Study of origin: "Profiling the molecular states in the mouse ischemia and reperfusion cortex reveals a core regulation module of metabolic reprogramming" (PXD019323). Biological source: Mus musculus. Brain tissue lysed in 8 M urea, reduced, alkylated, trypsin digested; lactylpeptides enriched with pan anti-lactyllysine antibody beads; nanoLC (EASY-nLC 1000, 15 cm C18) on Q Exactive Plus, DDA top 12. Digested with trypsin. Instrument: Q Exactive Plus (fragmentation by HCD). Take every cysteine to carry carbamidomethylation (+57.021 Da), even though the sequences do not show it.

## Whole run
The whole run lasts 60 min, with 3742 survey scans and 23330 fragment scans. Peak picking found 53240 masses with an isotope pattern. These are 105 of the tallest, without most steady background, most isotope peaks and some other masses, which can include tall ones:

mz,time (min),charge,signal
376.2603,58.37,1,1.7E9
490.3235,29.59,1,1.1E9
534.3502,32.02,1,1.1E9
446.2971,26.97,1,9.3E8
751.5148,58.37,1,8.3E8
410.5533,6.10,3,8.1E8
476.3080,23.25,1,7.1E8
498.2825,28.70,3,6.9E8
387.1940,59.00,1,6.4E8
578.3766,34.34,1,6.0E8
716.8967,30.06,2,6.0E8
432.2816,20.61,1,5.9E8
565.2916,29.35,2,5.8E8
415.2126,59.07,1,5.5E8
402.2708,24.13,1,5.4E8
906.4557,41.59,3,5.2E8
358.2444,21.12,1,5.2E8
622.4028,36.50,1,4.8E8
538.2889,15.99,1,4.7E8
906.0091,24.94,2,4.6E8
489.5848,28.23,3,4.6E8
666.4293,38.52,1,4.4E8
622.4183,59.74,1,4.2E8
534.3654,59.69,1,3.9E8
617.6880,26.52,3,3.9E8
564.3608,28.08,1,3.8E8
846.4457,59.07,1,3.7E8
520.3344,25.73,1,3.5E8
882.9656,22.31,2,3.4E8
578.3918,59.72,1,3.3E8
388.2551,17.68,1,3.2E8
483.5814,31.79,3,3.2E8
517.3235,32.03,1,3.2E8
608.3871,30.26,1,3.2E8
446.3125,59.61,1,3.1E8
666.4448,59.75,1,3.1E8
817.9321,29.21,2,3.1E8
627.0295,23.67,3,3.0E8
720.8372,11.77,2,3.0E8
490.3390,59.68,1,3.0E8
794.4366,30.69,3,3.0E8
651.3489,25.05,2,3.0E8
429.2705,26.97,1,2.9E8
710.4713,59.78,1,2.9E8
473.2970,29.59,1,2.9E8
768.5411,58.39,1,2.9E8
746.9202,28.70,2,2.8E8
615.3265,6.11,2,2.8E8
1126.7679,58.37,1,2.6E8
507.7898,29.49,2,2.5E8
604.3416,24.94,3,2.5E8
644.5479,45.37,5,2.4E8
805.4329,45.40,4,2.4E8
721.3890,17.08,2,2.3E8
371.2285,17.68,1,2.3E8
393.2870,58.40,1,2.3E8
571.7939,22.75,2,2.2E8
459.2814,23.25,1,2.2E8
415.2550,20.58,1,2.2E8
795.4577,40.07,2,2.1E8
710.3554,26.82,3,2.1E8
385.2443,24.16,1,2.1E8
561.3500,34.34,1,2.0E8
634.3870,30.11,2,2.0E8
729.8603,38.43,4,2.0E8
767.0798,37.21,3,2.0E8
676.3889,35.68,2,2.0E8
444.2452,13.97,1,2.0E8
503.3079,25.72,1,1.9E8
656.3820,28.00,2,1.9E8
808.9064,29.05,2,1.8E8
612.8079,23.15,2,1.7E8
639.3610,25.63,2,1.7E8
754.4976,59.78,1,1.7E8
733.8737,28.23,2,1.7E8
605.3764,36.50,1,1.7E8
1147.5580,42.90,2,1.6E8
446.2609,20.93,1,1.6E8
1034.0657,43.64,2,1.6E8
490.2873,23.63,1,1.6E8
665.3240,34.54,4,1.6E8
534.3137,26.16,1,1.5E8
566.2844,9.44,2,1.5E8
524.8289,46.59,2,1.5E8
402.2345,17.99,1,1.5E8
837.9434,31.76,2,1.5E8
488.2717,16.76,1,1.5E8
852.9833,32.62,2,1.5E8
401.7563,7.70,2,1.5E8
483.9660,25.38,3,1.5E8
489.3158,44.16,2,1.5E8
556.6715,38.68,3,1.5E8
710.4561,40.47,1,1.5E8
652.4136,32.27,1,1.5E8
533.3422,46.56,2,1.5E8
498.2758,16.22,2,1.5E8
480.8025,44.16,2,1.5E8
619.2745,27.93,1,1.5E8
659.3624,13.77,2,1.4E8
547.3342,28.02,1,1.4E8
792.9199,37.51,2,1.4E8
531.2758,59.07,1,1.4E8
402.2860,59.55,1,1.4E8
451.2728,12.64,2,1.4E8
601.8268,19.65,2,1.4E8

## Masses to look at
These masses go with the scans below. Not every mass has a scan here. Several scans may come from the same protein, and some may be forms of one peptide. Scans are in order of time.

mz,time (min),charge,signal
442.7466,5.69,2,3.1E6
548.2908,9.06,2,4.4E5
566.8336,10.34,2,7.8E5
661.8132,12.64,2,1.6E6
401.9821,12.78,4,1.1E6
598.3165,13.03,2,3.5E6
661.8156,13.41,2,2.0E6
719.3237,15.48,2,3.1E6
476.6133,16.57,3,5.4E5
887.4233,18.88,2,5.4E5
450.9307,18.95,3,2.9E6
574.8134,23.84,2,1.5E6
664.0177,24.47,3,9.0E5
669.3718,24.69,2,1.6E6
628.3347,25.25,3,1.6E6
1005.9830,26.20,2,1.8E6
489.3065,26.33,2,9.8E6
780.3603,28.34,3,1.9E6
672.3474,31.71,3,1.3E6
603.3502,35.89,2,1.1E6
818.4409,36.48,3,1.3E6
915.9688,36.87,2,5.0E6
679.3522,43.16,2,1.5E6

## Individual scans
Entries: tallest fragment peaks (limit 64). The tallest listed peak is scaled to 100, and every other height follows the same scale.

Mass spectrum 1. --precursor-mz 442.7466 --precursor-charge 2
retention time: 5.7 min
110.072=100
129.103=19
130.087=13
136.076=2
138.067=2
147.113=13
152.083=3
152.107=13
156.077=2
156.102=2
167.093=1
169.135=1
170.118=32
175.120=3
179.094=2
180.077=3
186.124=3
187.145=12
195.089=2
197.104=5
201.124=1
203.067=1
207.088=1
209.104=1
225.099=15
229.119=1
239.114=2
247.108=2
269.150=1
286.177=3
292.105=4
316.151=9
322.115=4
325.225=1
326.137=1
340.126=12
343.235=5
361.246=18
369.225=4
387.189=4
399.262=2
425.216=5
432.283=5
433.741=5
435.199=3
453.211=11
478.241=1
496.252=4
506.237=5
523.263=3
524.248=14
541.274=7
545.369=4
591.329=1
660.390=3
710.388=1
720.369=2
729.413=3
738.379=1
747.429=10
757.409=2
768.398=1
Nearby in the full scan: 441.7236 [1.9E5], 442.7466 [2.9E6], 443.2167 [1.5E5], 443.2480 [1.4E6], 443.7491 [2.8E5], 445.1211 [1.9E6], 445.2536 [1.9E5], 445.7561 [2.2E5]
Peak identities: 147.11 y_1 +K, 361.25 y_2 +K[hydroxyisobutyryl], 432.28 y_3 +A, 545.37 y_4 +L, 660.39 y_5 +D, 747.43 y_6 +S, 225.10 b_2 +HS, 340.13 b_3 +D, 453.21 b_4 +L, 524.25 b_5 +A, 738.38 b_6 +K[hydroxyisobutyryl], 129.10 y_1-H2O, 130.09 y_1-NH3, 343.24 y_2-H2O, 729.41 y_6-H2O, 207.09 b_2-H2O, 322.12 b_3-H2O, 435.20 b_4-H2O, 506.24 b_5-H2O, 720.37 b_6-H2O, 197.10 a_2, 425.22 a_4, 496.25 a_5, 710.39 a_6, 433.74 precursor-H2O++, 201.12 internal DL-CO, 203.07 internal SD, 229.12 internal DL, 286.18 internal AK[hydroxyisobutyryl], 316.15 internal SDL, 387.19 internal SDLA, 399.26 internal LAK[hydroxyisobutyryl], 110.07 imm(H)
Peptide call: HSDLAK[hydroxyisobutyryl]K, 90%
From: Rabphilin-3A (Rph3a, P47708)

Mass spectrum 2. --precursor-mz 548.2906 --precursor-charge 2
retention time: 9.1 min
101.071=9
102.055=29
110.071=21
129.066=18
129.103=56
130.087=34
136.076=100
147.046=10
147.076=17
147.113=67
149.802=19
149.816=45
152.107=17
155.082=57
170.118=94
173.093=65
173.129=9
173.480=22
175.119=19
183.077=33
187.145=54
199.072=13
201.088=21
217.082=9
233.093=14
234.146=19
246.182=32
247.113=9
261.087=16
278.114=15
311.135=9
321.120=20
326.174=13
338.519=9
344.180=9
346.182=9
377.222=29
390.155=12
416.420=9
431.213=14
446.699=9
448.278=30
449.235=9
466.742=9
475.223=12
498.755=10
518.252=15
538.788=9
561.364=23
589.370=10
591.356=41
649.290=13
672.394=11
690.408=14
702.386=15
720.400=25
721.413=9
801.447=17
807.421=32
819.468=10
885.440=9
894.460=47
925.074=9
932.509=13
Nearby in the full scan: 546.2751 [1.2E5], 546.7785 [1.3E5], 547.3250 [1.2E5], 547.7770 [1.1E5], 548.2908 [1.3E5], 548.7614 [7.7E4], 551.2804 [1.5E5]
Peak identities: 147.11 y_1 +K, 234.15 y_2 +S, 448.28 y_3 +K[hydroxyisobutyryl], 561.36 y_4 +L, 690.41 y_5 +E, 932.51 y_7 +NQ, 278.11 b_2 +YN, 129.10 y_1-H2O, 130.09 y_1-NH3, 672.39 y_5-H2O, 801.45 y_6-NH3, 261.09 b_2-NH3, 101.07 imm(Q), 102.06 imm(E), 136.08 imm(Y)
Peptide call: YNQELK[hydroxyisobutyryl]SK, 90%
From: Mitochondrial pyruvate carrier 2 (Mpc2, Q9D023)

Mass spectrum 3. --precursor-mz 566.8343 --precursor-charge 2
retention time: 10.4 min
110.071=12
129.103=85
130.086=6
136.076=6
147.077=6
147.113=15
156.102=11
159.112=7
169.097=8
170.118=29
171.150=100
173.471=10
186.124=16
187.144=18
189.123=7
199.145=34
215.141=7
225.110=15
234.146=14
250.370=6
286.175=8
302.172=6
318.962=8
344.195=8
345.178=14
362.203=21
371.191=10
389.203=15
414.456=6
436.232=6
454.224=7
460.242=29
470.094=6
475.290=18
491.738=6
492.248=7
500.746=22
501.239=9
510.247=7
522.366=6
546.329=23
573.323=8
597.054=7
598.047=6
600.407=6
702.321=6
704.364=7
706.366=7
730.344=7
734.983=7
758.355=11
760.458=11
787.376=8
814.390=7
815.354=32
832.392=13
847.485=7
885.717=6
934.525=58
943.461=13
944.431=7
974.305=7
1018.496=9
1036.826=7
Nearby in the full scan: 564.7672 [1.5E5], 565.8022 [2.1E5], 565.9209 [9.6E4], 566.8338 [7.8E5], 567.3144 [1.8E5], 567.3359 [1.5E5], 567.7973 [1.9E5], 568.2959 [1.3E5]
Peak identities: 147.11 y_1 +K, 234.15 y_2 +S, 362.20 y_3 +Q, 475.29 y_4 +I, 546.33 y_5 +A, 760.46 y_6 +K[hydroxyisobutyryl], 847.49 y_7 +S, 934.53 y_8 +S, 199.15 b_2 +VV, 286.18 b_3 +S, 129.10 y_1-H2O, 130.09 y_1-NH3, 344.20 y_3-H2O, 345.18 y_3-NH3, 171.15 a_2, 371.19 internal SSK[hydroxyisobutyryl]-H2O, 389.20 internal SSK[hydroxyisobutyryl], 460.24 internal SSK[hydroxyisobutyryl]A
Peptide call: VVSSK[hydroxyisobutyryl]AIQSK, 90%
From: HECT-type E3 ubiquitin transferase (Herc1, E9PZP8)

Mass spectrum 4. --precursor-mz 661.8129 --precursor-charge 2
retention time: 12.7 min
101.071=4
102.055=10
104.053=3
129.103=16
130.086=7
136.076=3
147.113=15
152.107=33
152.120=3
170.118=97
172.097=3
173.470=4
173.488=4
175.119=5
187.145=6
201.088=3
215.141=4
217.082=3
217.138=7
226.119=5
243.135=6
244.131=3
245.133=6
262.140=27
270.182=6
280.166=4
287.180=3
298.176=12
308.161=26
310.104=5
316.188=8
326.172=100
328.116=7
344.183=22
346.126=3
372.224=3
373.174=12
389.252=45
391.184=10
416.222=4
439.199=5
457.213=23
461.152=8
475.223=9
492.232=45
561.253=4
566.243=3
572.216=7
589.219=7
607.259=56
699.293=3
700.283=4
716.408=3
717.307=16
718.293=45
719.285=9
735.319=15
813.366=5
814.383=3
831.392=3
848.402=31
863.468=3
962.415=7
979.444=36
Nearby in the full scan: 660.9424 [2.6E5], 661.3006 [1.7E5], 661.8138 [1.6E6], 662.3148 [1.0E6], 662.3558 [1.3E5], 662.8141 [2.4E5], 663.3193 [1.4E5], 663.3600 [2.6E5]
Peak identities: 147.11 y_1 +K, 262.14 y_2 +D, 391.18 y_3 +E, 492.23 y_4 +T, 607.26 y_5 +D, 735.32 y_6 +Q, 848.40 y_7 +L, 979.44 y_8 +M, 344.18 b_2 +EK[hydroxyisobutyryl], 475.22 b_3 +M, 831.39 b_6 +LQD, 129.10 y_1-H2O, 130.09 y_1-NH3, 244.13 y_2-H2O, 373.17 y_3-H2O, 717.31 y_6-H2O, 718.29 y_6-NH3, 962.42 y_8-NH3, 326.17 b_2-H2O, 457.21 b_3-H2O, 102.06 a_1, 316.19 a_2, 217.08 internal DT, 217.14 internal ML-CO, 245.13 internal ML, 328.12 internal DTE-H2O, 346.13 internal DTE, 461.15 internal DTED, 101.07 imm(Q), 104.05 imm(M)
Peptide call: EK[hydroxyisobutyryl]MLQDTEDK, 90%
From: Actin-binding protein WASF1 (Wasf1, Q8R5H6) (or a close relative)

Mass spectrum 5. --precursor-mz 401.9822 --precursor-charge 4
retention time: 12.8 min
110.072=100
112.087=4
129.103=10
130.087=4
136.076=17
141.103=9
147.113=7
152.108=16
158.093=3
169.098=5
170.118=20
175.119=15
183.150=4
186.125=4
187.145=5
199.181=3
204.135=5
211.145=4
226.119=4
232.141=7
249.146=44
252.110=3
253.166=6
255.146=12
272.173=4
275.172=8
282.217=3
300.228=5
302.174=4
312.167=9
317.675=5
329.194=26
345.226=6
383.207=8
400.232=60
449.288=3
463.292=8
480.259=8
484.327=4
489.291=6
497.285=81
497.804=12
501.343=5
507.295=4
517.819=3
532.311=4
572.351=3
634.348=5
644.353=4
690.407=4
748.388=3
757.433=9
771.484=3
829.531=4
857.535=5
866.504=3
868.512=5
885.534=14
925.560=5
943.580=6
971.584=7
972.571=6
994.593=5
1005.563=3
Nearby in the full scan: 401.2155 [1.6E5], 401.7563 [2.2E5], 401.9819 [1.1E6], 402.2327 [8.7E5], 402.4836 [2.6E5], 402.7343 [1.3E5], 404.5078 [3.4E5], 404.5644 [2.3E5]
Peak identities: 175.12 y_1 +R, 272.17 y_2 +P, 329.19 y_3 +G, 400.23 y_4 +A, 497.29 y_5 +P, 249.15 y_5++, 634.35 y_6 +H, 317.68 y_6++, 748.39 y_7 +N, 484.33 b_3 +K[hydroxyisobutyryl]LR, 857.54 b_6 +PLY, 158.09 y_1-NH3, 255.15 y_2-NH3, 312.17 y_3-NH3, 383.21 y_4-NH3, 480.26 y_5-NH3, 187.15 a_1, 300.23 a_2, 829.53 a_6, 141.10 internal PA-CO, 169.10 internal PA, 183.15 internal PL-CO, 211.15 internal PL, 226.12 internal PAG, 252.11 internal NH, 110.07 imm(H), 112.09 imm(R-NH3), 136.08 imm(Y)
Peptide call: K[hydroxyisobutyryl]LRPLYNHPAGPR, 65%
From: Mitochondrial pyruvate carrier 2 (Mpc2, Q9D023), if the peptide is right

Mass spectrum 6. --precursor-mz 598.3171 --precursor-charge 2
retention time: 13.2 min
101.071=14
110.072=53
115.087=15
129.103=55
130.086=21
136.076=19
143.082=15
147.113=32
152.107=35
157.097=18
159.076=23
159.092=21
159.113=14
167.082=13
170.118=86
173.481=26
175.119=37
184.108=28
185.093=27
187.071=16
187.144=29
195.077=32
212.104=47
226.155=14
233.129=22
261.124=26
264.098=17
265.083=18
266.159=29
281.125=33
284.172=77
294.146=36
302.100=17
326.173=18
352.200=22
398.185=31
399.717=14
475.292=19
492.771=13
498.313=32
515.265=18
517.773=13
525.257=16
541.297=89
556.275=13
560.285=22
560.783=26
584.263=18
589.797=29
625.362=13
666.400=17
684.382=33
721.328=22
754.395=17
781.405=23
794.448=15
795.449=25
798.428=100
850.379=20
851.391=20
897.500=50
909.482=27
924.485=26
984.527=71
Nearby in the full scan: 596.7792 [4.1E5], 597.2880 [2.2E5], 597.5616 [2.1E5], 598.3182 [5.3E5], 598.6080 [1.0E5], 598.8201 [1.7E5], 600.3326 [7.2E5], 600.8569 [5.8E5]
Peak identities: 147.11 y_1 +K, 284.17 y_2 +H, 498.31 y_3 +K[hydroxyisobutyryl], 684.38 y_4 +W, 798.43 y_5 +N, 399.72 y_5++, 897.50 y_6 +V, 984.53 y_7 +S, 492.77 y_7++, 541.30 y_8++ +P, 212.10 b_2 +NP, 525.26 b_8++, 129.10 y_1-H2O, 130.09 y_1-NH3, 781.41 y_5-NH3, 195.08 b_2-NH3, 281.13 b_3-H2O, 184.11 a_2, 589.80 precursor-NH3++, 157.10 internal PS-CO, 167.08 internal PS-H2O, 185.09 internal PS, 352.20 internal K[hydroxyisobutyryl]H, 515.27 internal NWK[hydroxyisobutyryl], 110.07 imm(H), 159.09 imm(W)
Peptide call: NPSVNWK[hydroxyisobutyryl]HK, 90%
From: Exportin-2 (Cse1l, Q9ERK4)

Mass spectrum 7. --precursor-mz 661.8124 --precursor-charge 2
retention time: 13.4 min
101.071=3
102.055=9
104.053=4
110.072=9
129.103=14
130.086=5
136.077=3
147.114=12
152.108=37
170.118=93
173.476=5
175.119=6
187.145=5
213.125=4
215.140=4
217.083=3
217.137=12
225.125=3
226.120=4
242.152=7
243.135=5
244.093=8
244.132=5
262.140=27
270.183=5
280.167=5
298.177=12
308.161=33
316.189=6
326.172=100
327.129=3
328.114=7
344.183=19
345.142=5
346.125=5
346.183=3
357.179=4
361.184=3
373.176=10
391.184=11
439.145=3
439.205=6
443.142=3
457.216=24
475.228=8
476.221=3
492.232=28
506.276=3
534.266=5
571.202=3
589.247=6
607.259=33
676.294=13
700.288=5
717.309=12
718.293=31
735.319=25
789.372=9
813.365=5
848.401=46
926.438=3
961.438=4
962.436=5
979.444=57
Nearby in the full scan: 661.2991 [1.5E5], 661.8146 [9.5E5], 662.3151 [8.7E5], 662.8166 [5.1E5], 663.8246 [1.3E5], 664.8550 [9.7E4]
The same precursor as scan 4. The peaks in common include that scan's y_1, y_2, y_3, y_4, y_5, y_6, y_7 and y_8.
Peak identities: 147.11 y_1 +K, 262.14 y_2 +D, 391.18 y_3 +E, 492.23 y_4 +T, 607.26 y_5 +D, 735.32 y_6 +Q, 848.40 y_7 +L, 979.44 y_8 +M, 344.18 b_2 +EK[hydroxyisobutyryl], 475.23 b_3 +M, 129.10 y_1-H2O, 130.09 y_1-NH3, 244.13 y_2-H2O, 373.18 y_3-H2O, 589.25 y_5-H2O, 717.31 y_6-H2O, 718.29 y_6-NH3, 961.44 y_8-H2O, 326.17 b_2-H2O, 457.22 b_3-H2O, 102.06 a_1, 316.19 a_2, 217.08 internal DT, 242.15 internal LQ, 244.09 internal QD, 327.13 internal QDT-H2O, 328.11 internal DTE-H2O, 345.14 internal QDT, 346.13 internal DTE, 346.18 internal K[hydroxyisobutyryl]M, 357.18 internal LQD, 101.07 imm(Q), 104.05 imm(M)
Peptide call: EK[hydroxyisobutyryl]MLQDTEDK, 90%
From: Actin-binding protein WASF1 (Wasf1, Q8R5H6) (or a close relative)

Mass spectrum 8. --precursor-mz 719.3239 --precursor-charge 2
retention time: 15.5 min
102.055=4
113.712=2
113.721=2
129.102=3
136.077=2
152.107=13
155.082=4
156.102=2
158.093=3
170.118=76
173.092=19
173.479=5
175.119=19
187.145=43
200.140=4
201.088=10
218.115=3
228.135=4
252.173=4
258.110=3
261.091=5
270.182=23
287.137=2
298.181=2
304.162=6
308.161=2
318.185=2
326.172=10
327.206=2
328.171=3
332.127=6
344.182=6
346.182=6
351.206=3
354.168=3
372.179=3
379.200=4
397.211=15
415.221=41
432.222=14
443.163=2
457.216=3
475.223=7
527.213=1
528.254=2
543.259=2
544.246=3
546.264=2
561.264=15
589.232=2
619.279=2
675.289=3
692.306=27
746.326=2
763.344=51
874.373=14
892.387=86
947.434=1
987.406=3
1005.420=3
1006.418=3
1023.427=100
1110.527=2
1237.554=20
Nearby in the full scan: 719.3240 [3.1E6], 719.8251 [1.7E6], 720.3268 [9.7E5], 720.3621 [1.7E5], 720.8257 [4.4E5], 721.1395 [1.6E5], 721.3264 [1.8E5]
Peak identities: 175.12 y_1 +R, 304.16 y_2 +E, 432.22 y_3 +Q, 561.26 y_4 +E, 692.31 y_5 +M, 763.34 y_6 +A, 892.39 y_7 +E, 1023.43 y_8 +M, 1237.55 y_9 +K[hydroxyisobutyryl], 619.28 y_9++, 201.09 b_2 +AE, 415.22 b_3 +K[hydroxyisobutyryl], 546.26 b_4 +M, 1006.42 b_8, 158.09 y_1-NH3, 287.14 y_2-NH3, 543.26 y_4-H2O, 874.37 y_7-H2O, 1005.42 y_8-H2O, 397.21 b_3-H2O, 528.25 b_4-H2O, 173.09 a_2, 258.11 internal EQ, 261.09 internal ME, 318.19 internal K[hydroxyisobutyryl]M-CO, 326.17 internal EK[hydroxyisobutyryl]-H2O, 332.13 internal MEA, 344.18 internal EK[hydroxyisobutyryl], 346.18 internal K[hydroxyisobutyryl]M, 457.22 internal EK[hydroxyisobutyryl]M-H2O, 475.22 internal EK[hydroxyisobutyryl]M, 102.06 imm(E)
Peptide call: AEK[hydroxyisobutyryl]MEAMEQER, 90%
From: Rabphilin-3A (Rph3a, P47708)

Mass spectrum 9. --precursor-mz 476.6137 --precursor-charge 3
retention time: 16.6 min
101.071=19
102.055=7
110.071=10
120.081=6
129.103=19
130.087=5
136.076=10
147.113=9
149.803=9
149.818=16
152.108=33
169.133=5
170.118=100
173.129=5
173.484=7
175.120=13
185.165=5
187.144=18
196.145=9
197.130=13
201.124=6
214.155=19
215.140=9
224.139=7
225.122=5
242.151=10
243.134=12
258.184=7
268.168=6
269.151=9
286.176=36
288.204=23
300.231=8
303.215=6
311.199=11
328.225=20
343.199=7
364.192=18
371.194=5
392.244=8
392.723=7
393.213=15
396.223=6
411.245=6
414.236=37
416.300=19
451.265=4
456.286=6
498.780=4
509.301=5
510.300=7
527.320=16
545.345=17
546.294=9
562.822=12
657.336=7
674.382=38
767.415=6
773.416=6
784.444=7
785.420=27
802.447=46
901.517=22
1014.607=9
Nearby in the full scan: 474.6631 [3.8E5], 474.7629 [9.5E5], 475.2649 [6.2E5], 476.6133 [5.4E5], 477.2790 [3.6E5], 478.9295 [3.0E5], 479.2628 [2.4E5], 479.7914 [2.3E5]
Peak identities: 147.11 y_1 +K, 303.22 y_2 +R, 152.11 y_2++, 416.30 y_3 +L, 545.35 y_4 +E, 674.38 y_5 +E, 802.45 y_6 +Q, 901.52 y_7 +V, 451.27 y_7++, 1014.61 y_8 +L, 286.18 b_2 +AK[hydroxyisobutyryl], 414.24 b_3 +Q, 527.32 b_4 +L, 129.10 y_1-H2O, 130.09 y_1-NH3, 784.44 y_6-H2O, 785.42 y_6-NH3, 392.72 y_6-H2O++, 393.21 y_6-NH3++, 562.82 y_9-H2O++, 268.17 b_2-H2O, 269.15 b_2-NH3, 396.22 b_3-H2O, 509.30 b_4-H2O, 510.30 b_4-NH3, 258.18 a_2, 214.16 internal QL-CO, 215.14 internal EL-CO, 225.12 internal EL-H2O, 242.15 internal QL, 243.13 internal EL, 343.20 internal K[hydroxyisobutyryl]Q, 456.29 internal K[hydroxyisobutyryl]QL, 101.07 imm(Q), 102.06 imm(E)
Peptide call: AK[hydroxyisobutyryl]QLVQEELRK, 90%
From: Serine/threonine-protein kinase MRCK beta (Cdc42bpb, Q7TT50)

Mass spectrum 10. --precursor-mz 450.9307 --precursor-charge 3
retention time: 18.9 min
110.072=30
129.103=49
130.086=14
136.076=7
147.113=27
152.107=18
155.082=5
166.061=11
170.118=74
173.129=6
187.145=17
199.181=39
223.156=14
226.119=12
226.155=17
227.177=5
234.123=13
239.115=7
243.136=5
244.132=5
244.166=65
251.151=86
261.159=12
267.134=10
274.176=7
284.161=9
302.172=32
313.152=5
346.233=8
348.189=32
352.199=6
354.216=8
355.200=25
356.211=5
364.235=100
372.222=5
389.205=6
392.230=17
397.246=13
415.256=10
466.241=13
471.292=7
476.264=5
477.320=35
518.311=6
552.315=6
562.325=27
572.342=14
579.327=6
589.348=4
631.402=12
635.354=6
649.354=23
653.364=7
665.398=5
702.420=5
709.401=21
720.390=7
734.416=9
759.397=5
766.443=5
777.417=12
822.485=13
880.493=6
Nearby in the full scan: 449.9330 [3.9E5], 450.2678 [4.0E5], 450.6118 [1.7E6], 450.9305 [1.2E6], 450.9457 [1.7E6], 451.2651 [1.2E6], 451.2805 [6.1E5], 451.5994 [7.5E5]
Peak identities: 147.11 y_1 +K, 261.16 y_2 +N, 348.19 y_3 +S, 562.33 y_4 +K[hydroxyisobutyryl], 649.35 y_5 +S, 720.39 y_6 +A, 777.42 y_7 +G, 251.15 b_2 +LH, 364.24 b_3 +L, 477.32 b_4 +L, 129.10 y_1-H2O, 130.09 y_1-NH3, 244.13 y_2-NH3, 759.40 y_7-H2O, 223.16 a_2, 155.08 internal PG, 199.18 internal LL-CO, 226.12 internal PGA, 227.18 internal LL, 274.18 internal SK[hydroxyisobutyryl]-CO, 284.16 internal SK[hydroxyisobutyryl]-H2O, 302.17 internal SK[hydroxyisobutyryl], 313.15 internal PGAS, 389.21 internal SK[hydroxyisobutyryl]S, 110.07 imm(H)
Peptide call: LHLLPGASK[hydroxyisobutyryl]SNK, 90%
From: Rabphilin-3A (Rph3a, P47708)

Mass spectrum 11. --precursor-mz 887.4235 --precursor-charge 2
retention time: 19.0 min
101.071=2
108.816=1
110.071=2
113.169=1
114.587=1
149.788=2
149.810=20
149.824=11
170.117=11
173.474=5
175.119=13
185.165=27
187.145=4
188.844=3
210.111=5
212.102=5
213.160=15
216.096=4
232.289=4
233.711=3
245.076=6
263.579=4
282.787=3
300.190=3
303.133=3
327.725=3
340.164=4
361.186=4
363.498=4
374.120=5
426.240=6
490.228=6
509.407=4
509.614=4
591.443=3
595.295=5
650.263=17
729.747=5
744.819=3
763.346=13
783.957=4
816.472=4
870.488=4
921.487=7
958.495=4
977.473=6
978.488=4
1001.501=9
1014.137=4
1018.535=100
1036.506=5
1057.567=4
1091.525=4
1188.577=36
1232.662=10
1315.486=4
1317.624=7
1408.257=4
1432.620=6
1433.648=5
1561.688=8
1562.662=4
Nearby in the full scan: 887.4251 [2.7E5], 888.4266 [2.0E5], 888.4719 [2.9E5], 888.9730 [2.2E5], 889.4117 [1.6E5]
Peak identities: 175.12 y_1 +R, 361.19 y_3 +AD, 490.23 y_4 +E, 650.26 y_5 +C, 763.35 y_6 +I, 977.47 y_7 +K[hydroxyisobutyryl], 1091.53 y_8 +N, 1188.58 y_9 +P, 1317.62 y_10 +E, 1432.62 y_11 +D, 1561.69 y_12 +E, 213.16 b_2 +IV, 185.17 a_2, 374.12 internal EDE, 426.24 internal PNK[hydroxyisobutyryl]
Peptide call: IVEDEPNK[hydroxyisobutyryl]ICEADR, 90%
From: Exportin-2 (Cse1l, Q9ERK4)

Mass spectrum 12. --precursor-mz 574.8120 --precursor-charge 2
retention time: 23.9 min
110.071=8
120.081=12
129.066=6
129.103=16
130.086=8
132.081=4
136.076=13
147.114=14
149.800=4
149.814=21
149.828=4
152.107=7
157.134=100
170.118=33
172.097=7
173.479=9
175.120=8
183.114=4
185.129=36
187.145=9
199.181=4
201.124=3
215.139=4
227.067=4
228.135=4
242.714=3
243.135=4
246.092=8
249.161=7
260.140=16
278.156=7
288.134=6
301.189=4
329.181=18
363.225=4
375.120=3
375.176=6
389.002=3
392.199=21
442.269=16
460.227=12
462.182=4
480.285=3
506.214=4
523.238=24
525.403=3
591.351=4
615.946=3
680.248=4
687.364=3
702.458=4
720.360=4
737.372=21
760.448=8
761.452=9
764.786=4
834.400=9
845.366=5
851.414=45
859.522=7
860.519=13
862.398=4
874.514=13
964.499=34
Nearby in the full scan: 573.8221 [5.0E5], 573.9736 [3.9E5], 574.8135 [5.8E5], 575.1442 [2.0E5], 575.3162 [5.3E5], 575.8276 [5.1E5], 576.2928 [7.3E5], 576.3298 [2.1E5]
Peak identities: 147.11 y_1 +K, 278.16 y_2 +M, 392.20 y_3 +N, 523.24 y_4 +M, 737.37 y_5 +K[hydroxyisobutyryl], 851.41 y_6 +N, 964.50 y_7 +I, 185.13 b_2 +AI, 129.10 y_1-H2O, 130.09 y_1-NH3, 506.21 y_4-NH3, 157.13 a_2, 228.14 internal IN, 246.09 internal MN, 301.19 internal NK[hydroxyisobutyryl]-CO, 329.18 internal NK[hydroxyisobutyryl], 442.27 internal INK[hydroxyisobutyryl], 460.23 internal NK[hydroxyisobutyryl]M
Peptide call: AIINK[hydroxyisobutyryl]MNMK, 90%
From: Medium-chain acyl-CoA ligase ACSF2, mitochondrial (Acsf2, Q8VCW8)

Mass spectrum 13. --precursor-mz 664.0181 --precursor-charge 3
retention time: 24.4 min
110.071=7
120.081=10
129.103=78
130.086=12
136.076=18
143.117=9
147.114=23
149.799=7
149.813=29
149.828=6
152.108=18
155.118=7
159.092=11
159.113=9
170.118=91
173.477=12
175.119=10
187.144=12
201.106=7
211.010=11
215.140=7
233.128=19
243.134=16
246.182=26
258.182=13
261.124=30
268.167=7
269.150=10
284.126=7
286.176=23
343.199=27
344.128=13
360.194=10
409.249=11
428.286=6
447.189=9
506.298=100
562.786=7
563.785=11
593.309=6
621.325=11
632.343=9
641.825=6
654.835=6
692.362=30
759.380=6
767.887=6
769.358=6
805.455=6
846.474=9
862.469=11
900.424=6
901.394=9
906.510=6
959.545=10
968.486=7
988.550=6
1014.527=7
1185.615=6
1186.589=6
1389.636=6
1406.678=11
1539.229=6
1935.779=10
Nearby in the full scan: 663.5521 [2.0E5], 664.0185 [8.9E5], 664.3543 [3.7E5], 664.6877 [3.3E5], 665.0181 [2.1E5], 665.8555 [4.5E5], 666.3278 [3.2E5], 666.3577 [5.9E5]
Peak identities: 147.11 y_1 +K, 246.18 y_2 +V, 409.25 y_3 +Y, 506.30 y_4 +P, 621.33 y_5 +D, 692.36 y_6 +A, 805.46 y_7 +L, 862.47 y_8 +G, 1406.68 y_13, 767.89 y_14++ +K, 286.18 b_2 +AK[hydroxyisobutyryl], 343.20 b_3 +G, 1014.53 b_9, 1185.62 b_11 +NG, 593.31 b_11++, 129.10 y_1-H2O, 130.09 y_1-NH3, 1389.64 y_13-NH3, 759.38 y_14-NH3++, 268.17 b_2-H2O, 269.15 b_2-NH3, 258.18 a_2, 284.13 internal ADP, 344.13 internal PMD, 360.19 internal PYV, 447.19 internal ADPY, 136.08 imm(Y)
Peptide call: AK[hydroxyisobutyryl]GLKPMDSNGLADPYVK, 90%
From: Rabphilin-3A (Rph3a, P47708)

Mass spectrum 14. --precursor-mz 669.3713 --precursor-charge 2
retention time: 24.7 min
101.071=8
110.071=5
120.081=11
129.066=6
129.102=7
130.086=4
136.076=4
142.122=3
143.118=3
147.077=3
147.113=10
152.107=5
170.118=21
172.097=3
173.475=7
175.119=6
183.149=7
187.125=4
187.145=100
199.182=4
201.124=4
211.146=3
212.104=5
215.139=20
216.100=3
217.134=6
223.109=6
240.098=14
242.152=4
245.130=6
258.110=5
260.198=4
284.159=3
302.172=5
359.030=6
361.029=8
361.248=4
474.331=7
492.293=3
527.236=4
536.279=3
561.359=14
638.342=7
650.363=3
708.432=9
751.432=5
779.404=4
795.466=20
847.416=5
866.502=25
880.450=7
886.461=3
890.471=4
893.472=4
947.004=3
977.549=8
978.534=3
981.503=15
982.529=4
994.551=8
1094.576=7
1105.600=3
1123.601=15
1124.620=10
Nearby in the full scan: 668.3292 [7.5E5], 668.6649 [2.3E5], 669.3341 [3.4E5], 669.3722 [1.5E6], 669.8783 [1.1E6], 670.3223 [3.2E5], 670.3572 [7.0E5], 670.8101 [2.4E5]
Peak identities: 147.11 y_1 +K, 260.20 y_2 +L, 474.33 y_3 +K[hydroxyisobutyryl], 561.36 y_4 +S, 708.43 y_5 +F, 795.47 y_6 +S, 866.50 y_7 +A, 994.55 y_8 +Q, 1123.60 y_9 +E, 215.14 b_2 +TI, 129.10 y_1-H2O, 130.09 y_1-NH3, 1105.60 y_9-H2O, 187.15 a_2, 240.10 internal EQ-H2O, 258.11 internal EQ, 284.16 internal SK[hydroxyisobutyryl]-H2O, 302.17 internal SK[hydroxyisobutyryl], 101.07 imm(Q), 120.08 imm(F)
Peptide call: TIEQASFSK[hydroxyisobutyryl]LK, 90%
From: UbiE1 (Tmt1a, Q1XG79)

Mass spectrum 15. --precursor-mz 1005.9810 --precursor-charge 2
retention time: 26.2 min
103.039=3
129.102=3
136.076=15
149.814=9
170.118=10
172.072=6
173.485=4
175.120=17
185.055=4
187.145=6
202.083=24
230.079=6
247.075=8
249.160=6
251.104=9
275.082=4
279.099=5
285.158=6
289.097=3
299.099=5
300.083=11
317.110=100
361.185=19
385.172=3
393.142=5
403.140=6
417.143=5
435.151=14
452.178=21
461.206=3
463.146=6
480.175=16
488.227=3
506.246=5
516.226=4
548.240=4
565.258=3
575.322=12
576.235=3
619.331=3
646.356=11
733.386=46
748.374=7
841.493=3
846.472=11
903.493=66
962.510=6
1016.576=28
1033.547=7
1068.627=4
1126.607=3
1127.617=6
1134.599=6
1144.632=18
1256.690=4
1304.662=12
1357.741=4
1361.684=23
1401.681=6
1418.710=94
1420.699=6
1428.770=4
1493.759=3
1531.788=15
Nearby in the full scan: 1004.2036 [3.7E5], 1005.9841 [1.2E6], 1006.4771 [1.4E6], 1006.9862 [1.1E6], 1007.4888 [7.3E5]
Peak identities: 175.12 y_1 +R, 361.19 y_3 +GE, 575.32 y_4 +K[hydroxyisobutyryl], 646.36 y_5 +A, 733.39 y_6 +S, 846.47 y_7 +I, 903.49 y_8 +G, 1016.58 y_9 +L, 1144.63 y_10 +Q, 1304.66 y_11 +C, 1361.68 y_12 +G, 1418.71 y_13 +G, 1531.79 y_14 +I, 202.08 b_2 +SN, 317.11 b_3 +D, 480.18 b_4 +Y, 1127.62 y_10-NH3, 1401.68 y_13-NH3, 185.06 b_2-NH3, 299.10 b_3-H2O, 300.08 b_3-NH3, 463.15 b_4-NH3, 576.24 b_5-NH3, 452.18 a_4, 230.08 internal ND, 251.10 internal DY-CO, 275.08 internal GGC, 279.10 internal DY, 289.10 internal CQ, 393.14 internal NDY, 403.14 internal GGCQ, 136.08 imm(Y)
Peptide call: SNDYIGGCQLGISAK[hydroxyisobutyryl]GER, 90%
From: Rabphilin-3A (Rph3a, P47708)

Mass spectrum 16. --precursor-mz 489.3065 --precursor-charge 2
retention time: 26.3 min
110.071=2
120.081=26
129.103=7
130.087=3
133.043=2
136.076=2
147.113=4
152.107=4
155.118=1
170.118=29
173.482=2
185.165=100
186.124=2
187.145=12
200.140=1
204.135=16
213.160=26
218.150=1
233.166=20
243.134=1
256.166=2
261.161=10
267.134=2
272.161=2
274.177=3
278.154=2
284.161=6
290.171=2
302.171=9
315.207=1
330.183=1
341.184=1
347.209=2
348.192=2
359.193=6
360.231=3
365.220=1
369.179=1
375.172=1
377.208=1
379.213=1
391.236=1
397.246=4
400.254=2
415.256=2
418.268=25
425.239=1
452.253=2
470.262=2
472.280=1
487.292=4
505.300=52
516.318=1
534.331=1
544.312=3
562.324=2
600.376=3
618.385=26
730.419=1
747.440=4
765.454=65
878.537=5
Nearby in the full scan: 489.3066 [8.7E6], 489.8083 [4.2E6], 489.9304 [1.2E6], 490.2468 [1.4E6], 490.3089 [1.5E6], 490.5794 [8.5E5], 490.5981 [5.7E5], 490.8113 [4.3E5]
Peak identities: 147.11 y_1 +K, 204.14 y_2 +G, 418.27 y_3 +K[hydroxyisobutyryl], 505.30 y_4 +S, 618.39 y_5 +L, 765.45 y_6 +F, 878.54 y_7 +I, 213.16 b_2 +VI, 360.23 b_3 +F, 129.10 y_1-H2O, 130.09 y_1-NH3, 186.12 y_2-H2O, 400.25 y_3-H2O, 487.29 y_4-H2O, 600.38 y_5-H2O, 747.44 y_6-H2O, 185.17 a_2, 233.17 internal IF-CO, 261.16 internal IF, 272.16 internal K[hydroxyisobutyryl]G, 274.18 internal SK[hydroxyisobutyryl]-CO, 284.16 internal SK[hydroxyisobutyryl]-H2O, 302.17 internal SK[hydroxyisobutyryl], 330.18 internal FLS-H2O, 341.18 internal SK[hydroxyisobutyryl]G-H2O, 348.19 internal FLS, 359.19 internal SK[hydroxyisobutyryl]G, 397.25 internal LSK[hydroxyisobutyryl]-H2O, 415.26 internal LSK[hydroxyisobutyryl], 472.28 internal LSK[hydroxyisobutyryl]G, 562.32 internal FLSK[hydroxyisobutyryl], 120.08 imm(F)
Peptide call: VIFLSK[hydroxyisobutyryl]GK, 90%
From: WW domain-binding protein 2 (Wbp2, P97765)

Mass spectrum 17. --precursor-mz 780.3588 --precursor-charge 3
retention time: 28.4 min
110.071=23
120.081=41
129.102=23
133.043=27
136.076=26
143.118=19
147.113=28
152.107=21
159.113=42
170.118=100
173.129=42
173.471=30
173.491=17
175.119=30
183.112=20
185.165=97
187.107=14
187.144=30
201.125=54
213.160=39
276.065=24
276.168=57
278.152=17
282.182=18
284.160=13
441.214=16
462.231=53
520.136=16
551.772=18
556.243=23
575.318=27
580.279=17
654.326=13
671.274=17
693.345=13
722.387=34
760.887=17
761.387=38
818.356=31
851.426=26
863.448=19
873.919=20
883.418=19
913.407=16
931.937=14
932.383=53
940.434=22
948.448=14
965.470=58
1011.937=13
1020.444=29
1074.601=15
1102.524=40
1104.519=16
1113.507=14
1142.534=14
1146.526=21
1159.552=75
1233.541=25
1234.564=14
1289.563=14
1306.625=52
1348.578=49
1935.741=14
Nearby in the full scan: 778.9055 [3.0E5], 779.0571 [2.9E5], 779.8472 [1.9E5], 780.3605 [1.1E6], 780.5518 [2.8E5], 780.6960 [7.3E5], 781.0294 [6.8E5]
Peak identities: 175.12 y_1 +R, 276.17 y_2 +T, 462.23 y_4 +GE, 575.32 y_5 +I, 722.39 y_6 +F, 851.43 y_7 +E, 965.47 y_8 +N, 1102.52 y_9 +H, 551.77 y_9++, 1159.55 y_10 +G, 580.28 y_10++, 1306.63 y_11 +F, 760.89 y_12++ +K[hydroxyisobutyryl], 940.43 y_15++ +DED, 1020.44 y_16++ +C, 1113.51 y_18++ +SV, 201.13 b_2 +IS, 948.45 y_8-NH3, 1142.53 y_10-NH3, 873.92 y_14-H2O++, 1011.94 y_16-NH3++, 183.11 b_2-H2O, 282.18 b_3-H2O, 173.13 a_2, 159.11 internal SV-CO, 187.11 internal SV, 276.07 internal CD, 520.14 internal CDED, 110.07 imm(H), 120.08 imm(F), 133.04 imm(C(cam))
Peptide call: ISVCDEDK[hydroxyisobutyryl]FGHNEFIGETR, 90%
From: Rabphilin-3A (Rph3a, P47708)

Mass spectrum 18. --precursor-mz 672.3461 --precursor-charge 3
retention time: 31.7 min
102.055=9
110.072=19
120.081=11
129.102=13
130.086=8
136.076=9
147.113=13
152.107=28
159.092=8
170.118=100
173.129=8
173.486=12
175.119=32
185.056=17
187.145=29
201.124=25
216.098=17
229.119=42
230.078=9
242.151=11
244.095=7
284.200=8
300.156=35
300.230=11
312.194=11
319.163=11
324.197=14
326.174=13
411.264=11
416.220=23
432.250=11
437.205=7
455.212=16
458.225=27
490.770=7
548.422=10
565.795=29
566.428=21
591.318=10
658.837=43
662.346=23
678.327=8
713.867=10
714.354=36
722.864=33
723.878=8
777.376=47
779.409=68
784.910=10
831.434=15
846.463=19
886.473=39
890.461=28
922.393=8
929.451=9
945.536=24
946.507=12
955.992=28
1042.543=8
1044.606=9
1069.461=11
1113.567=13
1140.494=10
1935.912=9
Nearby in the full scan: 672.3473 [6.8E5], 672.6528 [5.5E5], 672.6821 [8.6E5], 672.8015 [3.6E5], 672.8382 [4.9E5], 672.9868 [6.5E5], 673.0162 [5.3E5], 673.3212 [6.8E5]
Peak identities: 175.12 y_1 +R, 831.43 y_6, 416.22 y_6++, 565.80 y_9++ +AID, 658.84 y_10++ +W, 722.86 y_11++ +Q, 779.41 y_12++ +L, 886.47 y_13++ +K[hydroxyisobutyryl], 591.32 y_13+++, 244.10 b_2 +NE, 458.23 b_3 +K[hydroxyisobutyryl], 714.35 y_11-NH3++, 216.10 a_2, 300.16 internal AID, 102.06 imm(E), 159.09 imm(W)
Peptide call: NEK[hydroxyisobutyryl]LQWAIDEEELRR, 90%
From: PH and SEC7 domain-containing protein 1 (Psd, Q5DTT2)

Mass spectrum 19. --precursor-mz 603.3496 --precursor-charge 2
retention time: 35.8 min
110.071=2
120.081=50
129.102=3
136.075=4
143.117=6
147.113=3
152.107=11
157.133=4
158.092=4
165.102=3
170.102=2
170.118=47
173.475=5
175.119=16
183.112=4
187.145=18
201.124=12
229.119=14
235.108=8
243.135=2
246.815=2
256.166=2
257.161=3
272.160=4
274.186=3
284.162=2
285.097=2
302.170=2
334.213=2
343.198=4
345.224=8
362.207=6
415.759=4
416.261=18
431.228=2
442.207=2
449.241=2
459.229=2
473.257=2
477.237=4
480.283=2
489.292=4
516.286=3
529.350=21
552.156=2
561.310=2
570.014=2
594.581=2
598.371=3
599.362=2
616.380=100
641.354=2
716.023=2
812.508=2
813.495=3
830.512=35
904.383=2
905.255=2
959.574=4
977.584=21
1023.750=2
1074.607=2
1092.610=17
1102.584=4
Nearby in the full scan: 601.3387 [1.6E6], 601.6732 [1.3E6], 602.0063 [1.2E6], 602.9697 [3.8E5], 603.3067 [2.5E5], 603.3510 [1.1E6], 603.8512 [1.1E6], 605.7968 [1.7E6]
Peak identities: 175.12 y_1 +R, 274.19 y_2 +V, 345.22 y_3 +A, 416.26 y_4 +A, 529.35 y_5 +L, 616.38 y_6 +S, 830.51 y_7 +K[hydroxyisobutyryl], 415.76 y_7++, 977.58 y_8 +F, 489.29 y_8++, 1092.61 y_9 +D, 229.12 b_2 +LD, 516.29 b_9++, 158.09 y_1-NH3, 257.16 y_2-NH3, 598.37 y_6-H2O, 599.36 y_6-NH3, 812.51 y_7-H2O, 813.50 y_7-NH3, 959.57 y_8-H2O, 480.28 y_8-H2O++, 1074.61 y_9-H2O, 201.12 a_2, 256.17 internal LAA, 272.16 internal SLA, 284.16 internal K[hydroxyisobutyryl]S-H2O, 302.17 internal K[hydroxyisobutyryl]S, 334.21 internal FK[hydroxyisobutyryl]-CO, 343.20 internal SLAA, 362.21 internal FK[hydroxyisobutyryl], 431.23 internal FK[hydroxyisobutyryl]S-H2O, 449.24 internal FK[hydroxyisobutyryl]S, 477.24 internal DFK[hydroxyisobutyryl], 120.08 imm(F)
Peptide call: LDFK[hydroxyisobutyryl]SLAAVR, 90%
From: Protein FAM151B (Fam151b, D3YUE4)

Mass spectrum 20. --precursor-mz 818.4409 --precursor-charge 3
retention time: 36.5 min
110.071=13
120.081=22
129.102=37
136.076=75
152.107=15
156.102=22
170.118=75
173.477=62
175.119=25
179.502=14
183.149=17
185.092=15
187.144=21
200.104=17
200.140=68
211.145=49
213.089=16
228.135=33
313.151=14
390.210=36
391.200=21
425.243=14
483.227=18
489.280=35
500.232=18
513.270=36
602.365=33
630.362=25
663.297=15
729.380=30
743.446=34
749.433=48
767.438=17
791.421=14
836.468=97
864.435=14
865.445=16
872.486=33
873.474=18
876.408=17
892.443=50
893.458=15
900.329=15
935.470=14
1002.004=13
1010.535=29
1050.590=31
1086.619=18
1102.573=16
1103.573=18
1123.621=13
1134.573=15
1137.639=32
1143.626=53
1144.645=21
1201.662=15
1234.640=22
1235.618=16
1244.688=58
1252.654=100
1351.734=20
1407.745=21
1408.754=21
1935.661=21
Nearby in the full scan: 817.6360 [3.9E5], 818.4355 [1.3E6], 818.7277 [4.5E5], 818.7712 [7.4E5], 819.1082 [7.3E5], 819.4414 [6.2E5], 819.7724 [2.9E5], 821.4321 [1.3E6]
Peak identities: 175.12 y_1 +R, 390.21 y_3 +QS, 489.28 y_4 +V, 602.37 y_5 +L, 749.43 y_6 +F, 836.47 y_7 +S, 1050.59 y_8 +K[hydroxyisobutyryl], 1137.64 y_9 +S, 1252.65 y_10 +D, 1351.73 y_11 +V, 729.38 b_7, 892.44 b_8 +Y, 1102.57 b_10 +PL, 1201.66 b_11 +V, 1234.64 y_10-H2O, 1235.62 y_10-NH3, 1103.57 y_19-H2O++, 425.24 internal PLVD, 663.30 internal PDSSIY, 120.08 imm(F), 136.08 imm(Y)
Peptide call: TKPDSSIYPLVDSK[hydroxyisobutyryl]SFLVQSR, 90%
From: Serine/arginine repetitive matrix protein 2 (Srrm2, Q8BTI8)

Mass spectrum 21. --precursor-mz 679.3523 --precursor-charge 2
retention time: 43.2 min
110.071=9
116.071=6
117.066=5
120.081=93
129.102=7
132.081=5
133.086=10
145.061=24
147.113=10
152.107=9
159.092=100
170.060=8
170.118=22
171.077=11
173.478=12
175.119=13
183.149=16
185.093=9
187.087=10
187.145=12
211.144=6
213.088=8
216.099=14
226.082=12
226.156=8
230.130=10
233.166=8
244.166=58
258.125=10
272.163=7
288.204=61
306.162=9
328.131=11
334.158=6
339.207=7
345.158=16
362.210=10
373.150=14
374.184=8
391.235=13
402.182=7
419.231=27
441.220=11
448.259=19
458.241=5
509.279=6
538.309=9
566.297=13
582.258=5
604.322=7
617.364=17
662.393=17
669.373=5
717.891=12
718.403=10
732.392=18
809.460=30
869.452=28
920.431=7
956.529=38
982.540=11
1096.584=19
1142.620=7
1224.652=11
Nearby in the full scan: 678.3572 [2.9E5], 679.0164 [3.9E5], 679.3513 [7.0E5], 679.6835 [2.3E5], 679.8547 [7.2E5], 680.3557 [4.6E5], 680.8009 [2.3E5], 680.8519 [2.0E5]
Peak identities: 147.11 y_1 +K, 244.17 y_2 +P, 391.24 y_3 +F, 448.26 y_4 +G, 662.39 y_5 +K[hydroxyisobutyryl], 809.46 y_6 +F, 956.53 y_7 +F, 1142.62 y_8 +W, 145.06 b_2 +SG, 216.10 b_3 +A, 402.18 b_4 +W, 129.10 y_1-H2O, 226.16 y_2-H2O, 117.07 a_2, 374.18 a_4, 230.13 internal AW-CO, 258.13 internal AW, 272.16 internal K[hydroxyisobutyryl]G, 306.16 internal WF-CO, 334.16 internal WF, 362.21 internal FK[hydroxyisobutyryl], 419.23 internal FK[hydroxyisobutyryl]G, 509.28 internal FFK[hydroxyisobutyryl], 566.30 internal FFK[hydroxyisobutyryl]G, 120.08 imm(F), 159.09 imm(W)
Peptide call: SGAWFFK[hydroxyisobutyryl]GFPK, 90%
From: Rabphilin-3A (Rph3a, P47708)

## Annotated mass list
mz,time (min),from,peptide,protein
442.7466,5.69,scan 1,HSDLAK[hydroxyisobutyryl]K,Rph3a
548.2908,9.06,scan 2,YNQELK[hydroxyisobutyryl]SK,Mpc2
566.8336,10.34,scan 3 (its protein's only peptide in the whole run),VVSSK[hydroxyisobutyryl]AIQSK,Herc1 (rests on one peptide)
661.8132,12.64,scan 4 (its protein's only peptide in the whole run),EK[hydroxyisobutyryl]MLQDTEDK,Wasf1 (or a close relative) (rests on one peptide)
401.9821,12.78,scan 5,K[hydroxyisobutyryl]LRPLYNHPAGPR (uncertain),"Mpc2, if the peptide is right"
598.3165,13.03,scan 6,NPSVNWK[hydroxyisobutyryl]HK,Cse1l
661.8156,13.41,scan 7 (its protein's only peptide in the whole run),EK[hydroxyisobutyryl]MLQDTEDK,Wasf1 (or a close relative) (rests on one peptide)
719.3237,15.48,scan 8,AEK[hydroxyisobutyryl]MEAMEQER,Rph3a
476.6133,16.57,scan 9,AK[hydroxyisobutyryl]QLVQEELRK,Cdc42bpb
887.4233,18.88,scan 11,IVEDEPNK[hydroxyisobutyryl]ICEADR,Cse1l
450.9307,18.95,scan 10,LHLLPGASK[hydroxyisobutyryl]SNK,Rph3a
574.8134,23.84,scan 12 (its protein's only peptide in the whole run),AIINK[hydroxyisobutyryl]MNMK,Acsf2 (rests on one peptide)
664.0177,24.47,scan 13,AK[hydroxyisobutyryl]GLKPMDSNGLADPYVK,Rph3a
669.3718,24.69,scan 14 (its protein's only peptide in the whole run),TIEQASFSK[hydroxyisobutyryl]LK,Tmt1a (rests on one peptide)
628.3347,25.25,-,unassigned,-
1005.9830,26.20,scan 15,SNDYIGGCQLGISAK[hydroxyisobutyryl]GER,Rph3a
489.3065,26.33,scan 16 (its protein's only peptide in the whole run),VIFLSK[hydroxyisobutyryl]GK,Wbp2 (rests on one peptide)
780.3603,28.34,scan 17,ISVCDEDK[hydroxyisobutyryl]FGHNEFIGETR,Rph3a
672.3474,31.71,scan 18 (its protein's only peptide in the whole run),NEK[hydroxyisobutyryl]LQWAIDEEELRR,Psd (rests on one peptide)
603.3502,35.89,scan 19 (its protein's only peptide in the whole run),LDFK[hydroxyisobutyryl]SLAAVR,Fam151b (rests on one peptide)
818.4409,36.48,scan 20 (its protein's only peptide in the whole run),TKPDSSIYPLVDSK[hydroxyisobutyryl]SFLVQSR,Srrm2 (rests on one peptide)
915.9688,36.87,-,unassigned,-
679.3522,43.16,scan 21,SGAWFFK[hydroxyisobutyryl]GFPK,Rph3a

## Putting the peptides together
- Scans 1, 8, 10, 13, 15, 17 and 21: 7 peptides of Rabphilin-3A (Rph3a, P47708). These scans cover residues 61-71, 150-160, 403-432, 467-485, 614-620 and 634-651 of its 681 residues.
- Scans 6 and 11: 2 peptides of Exportin-2 (Cse1l, Q9ERK4). These scans cover residues 76-89 and 419-427 of its 971 residues.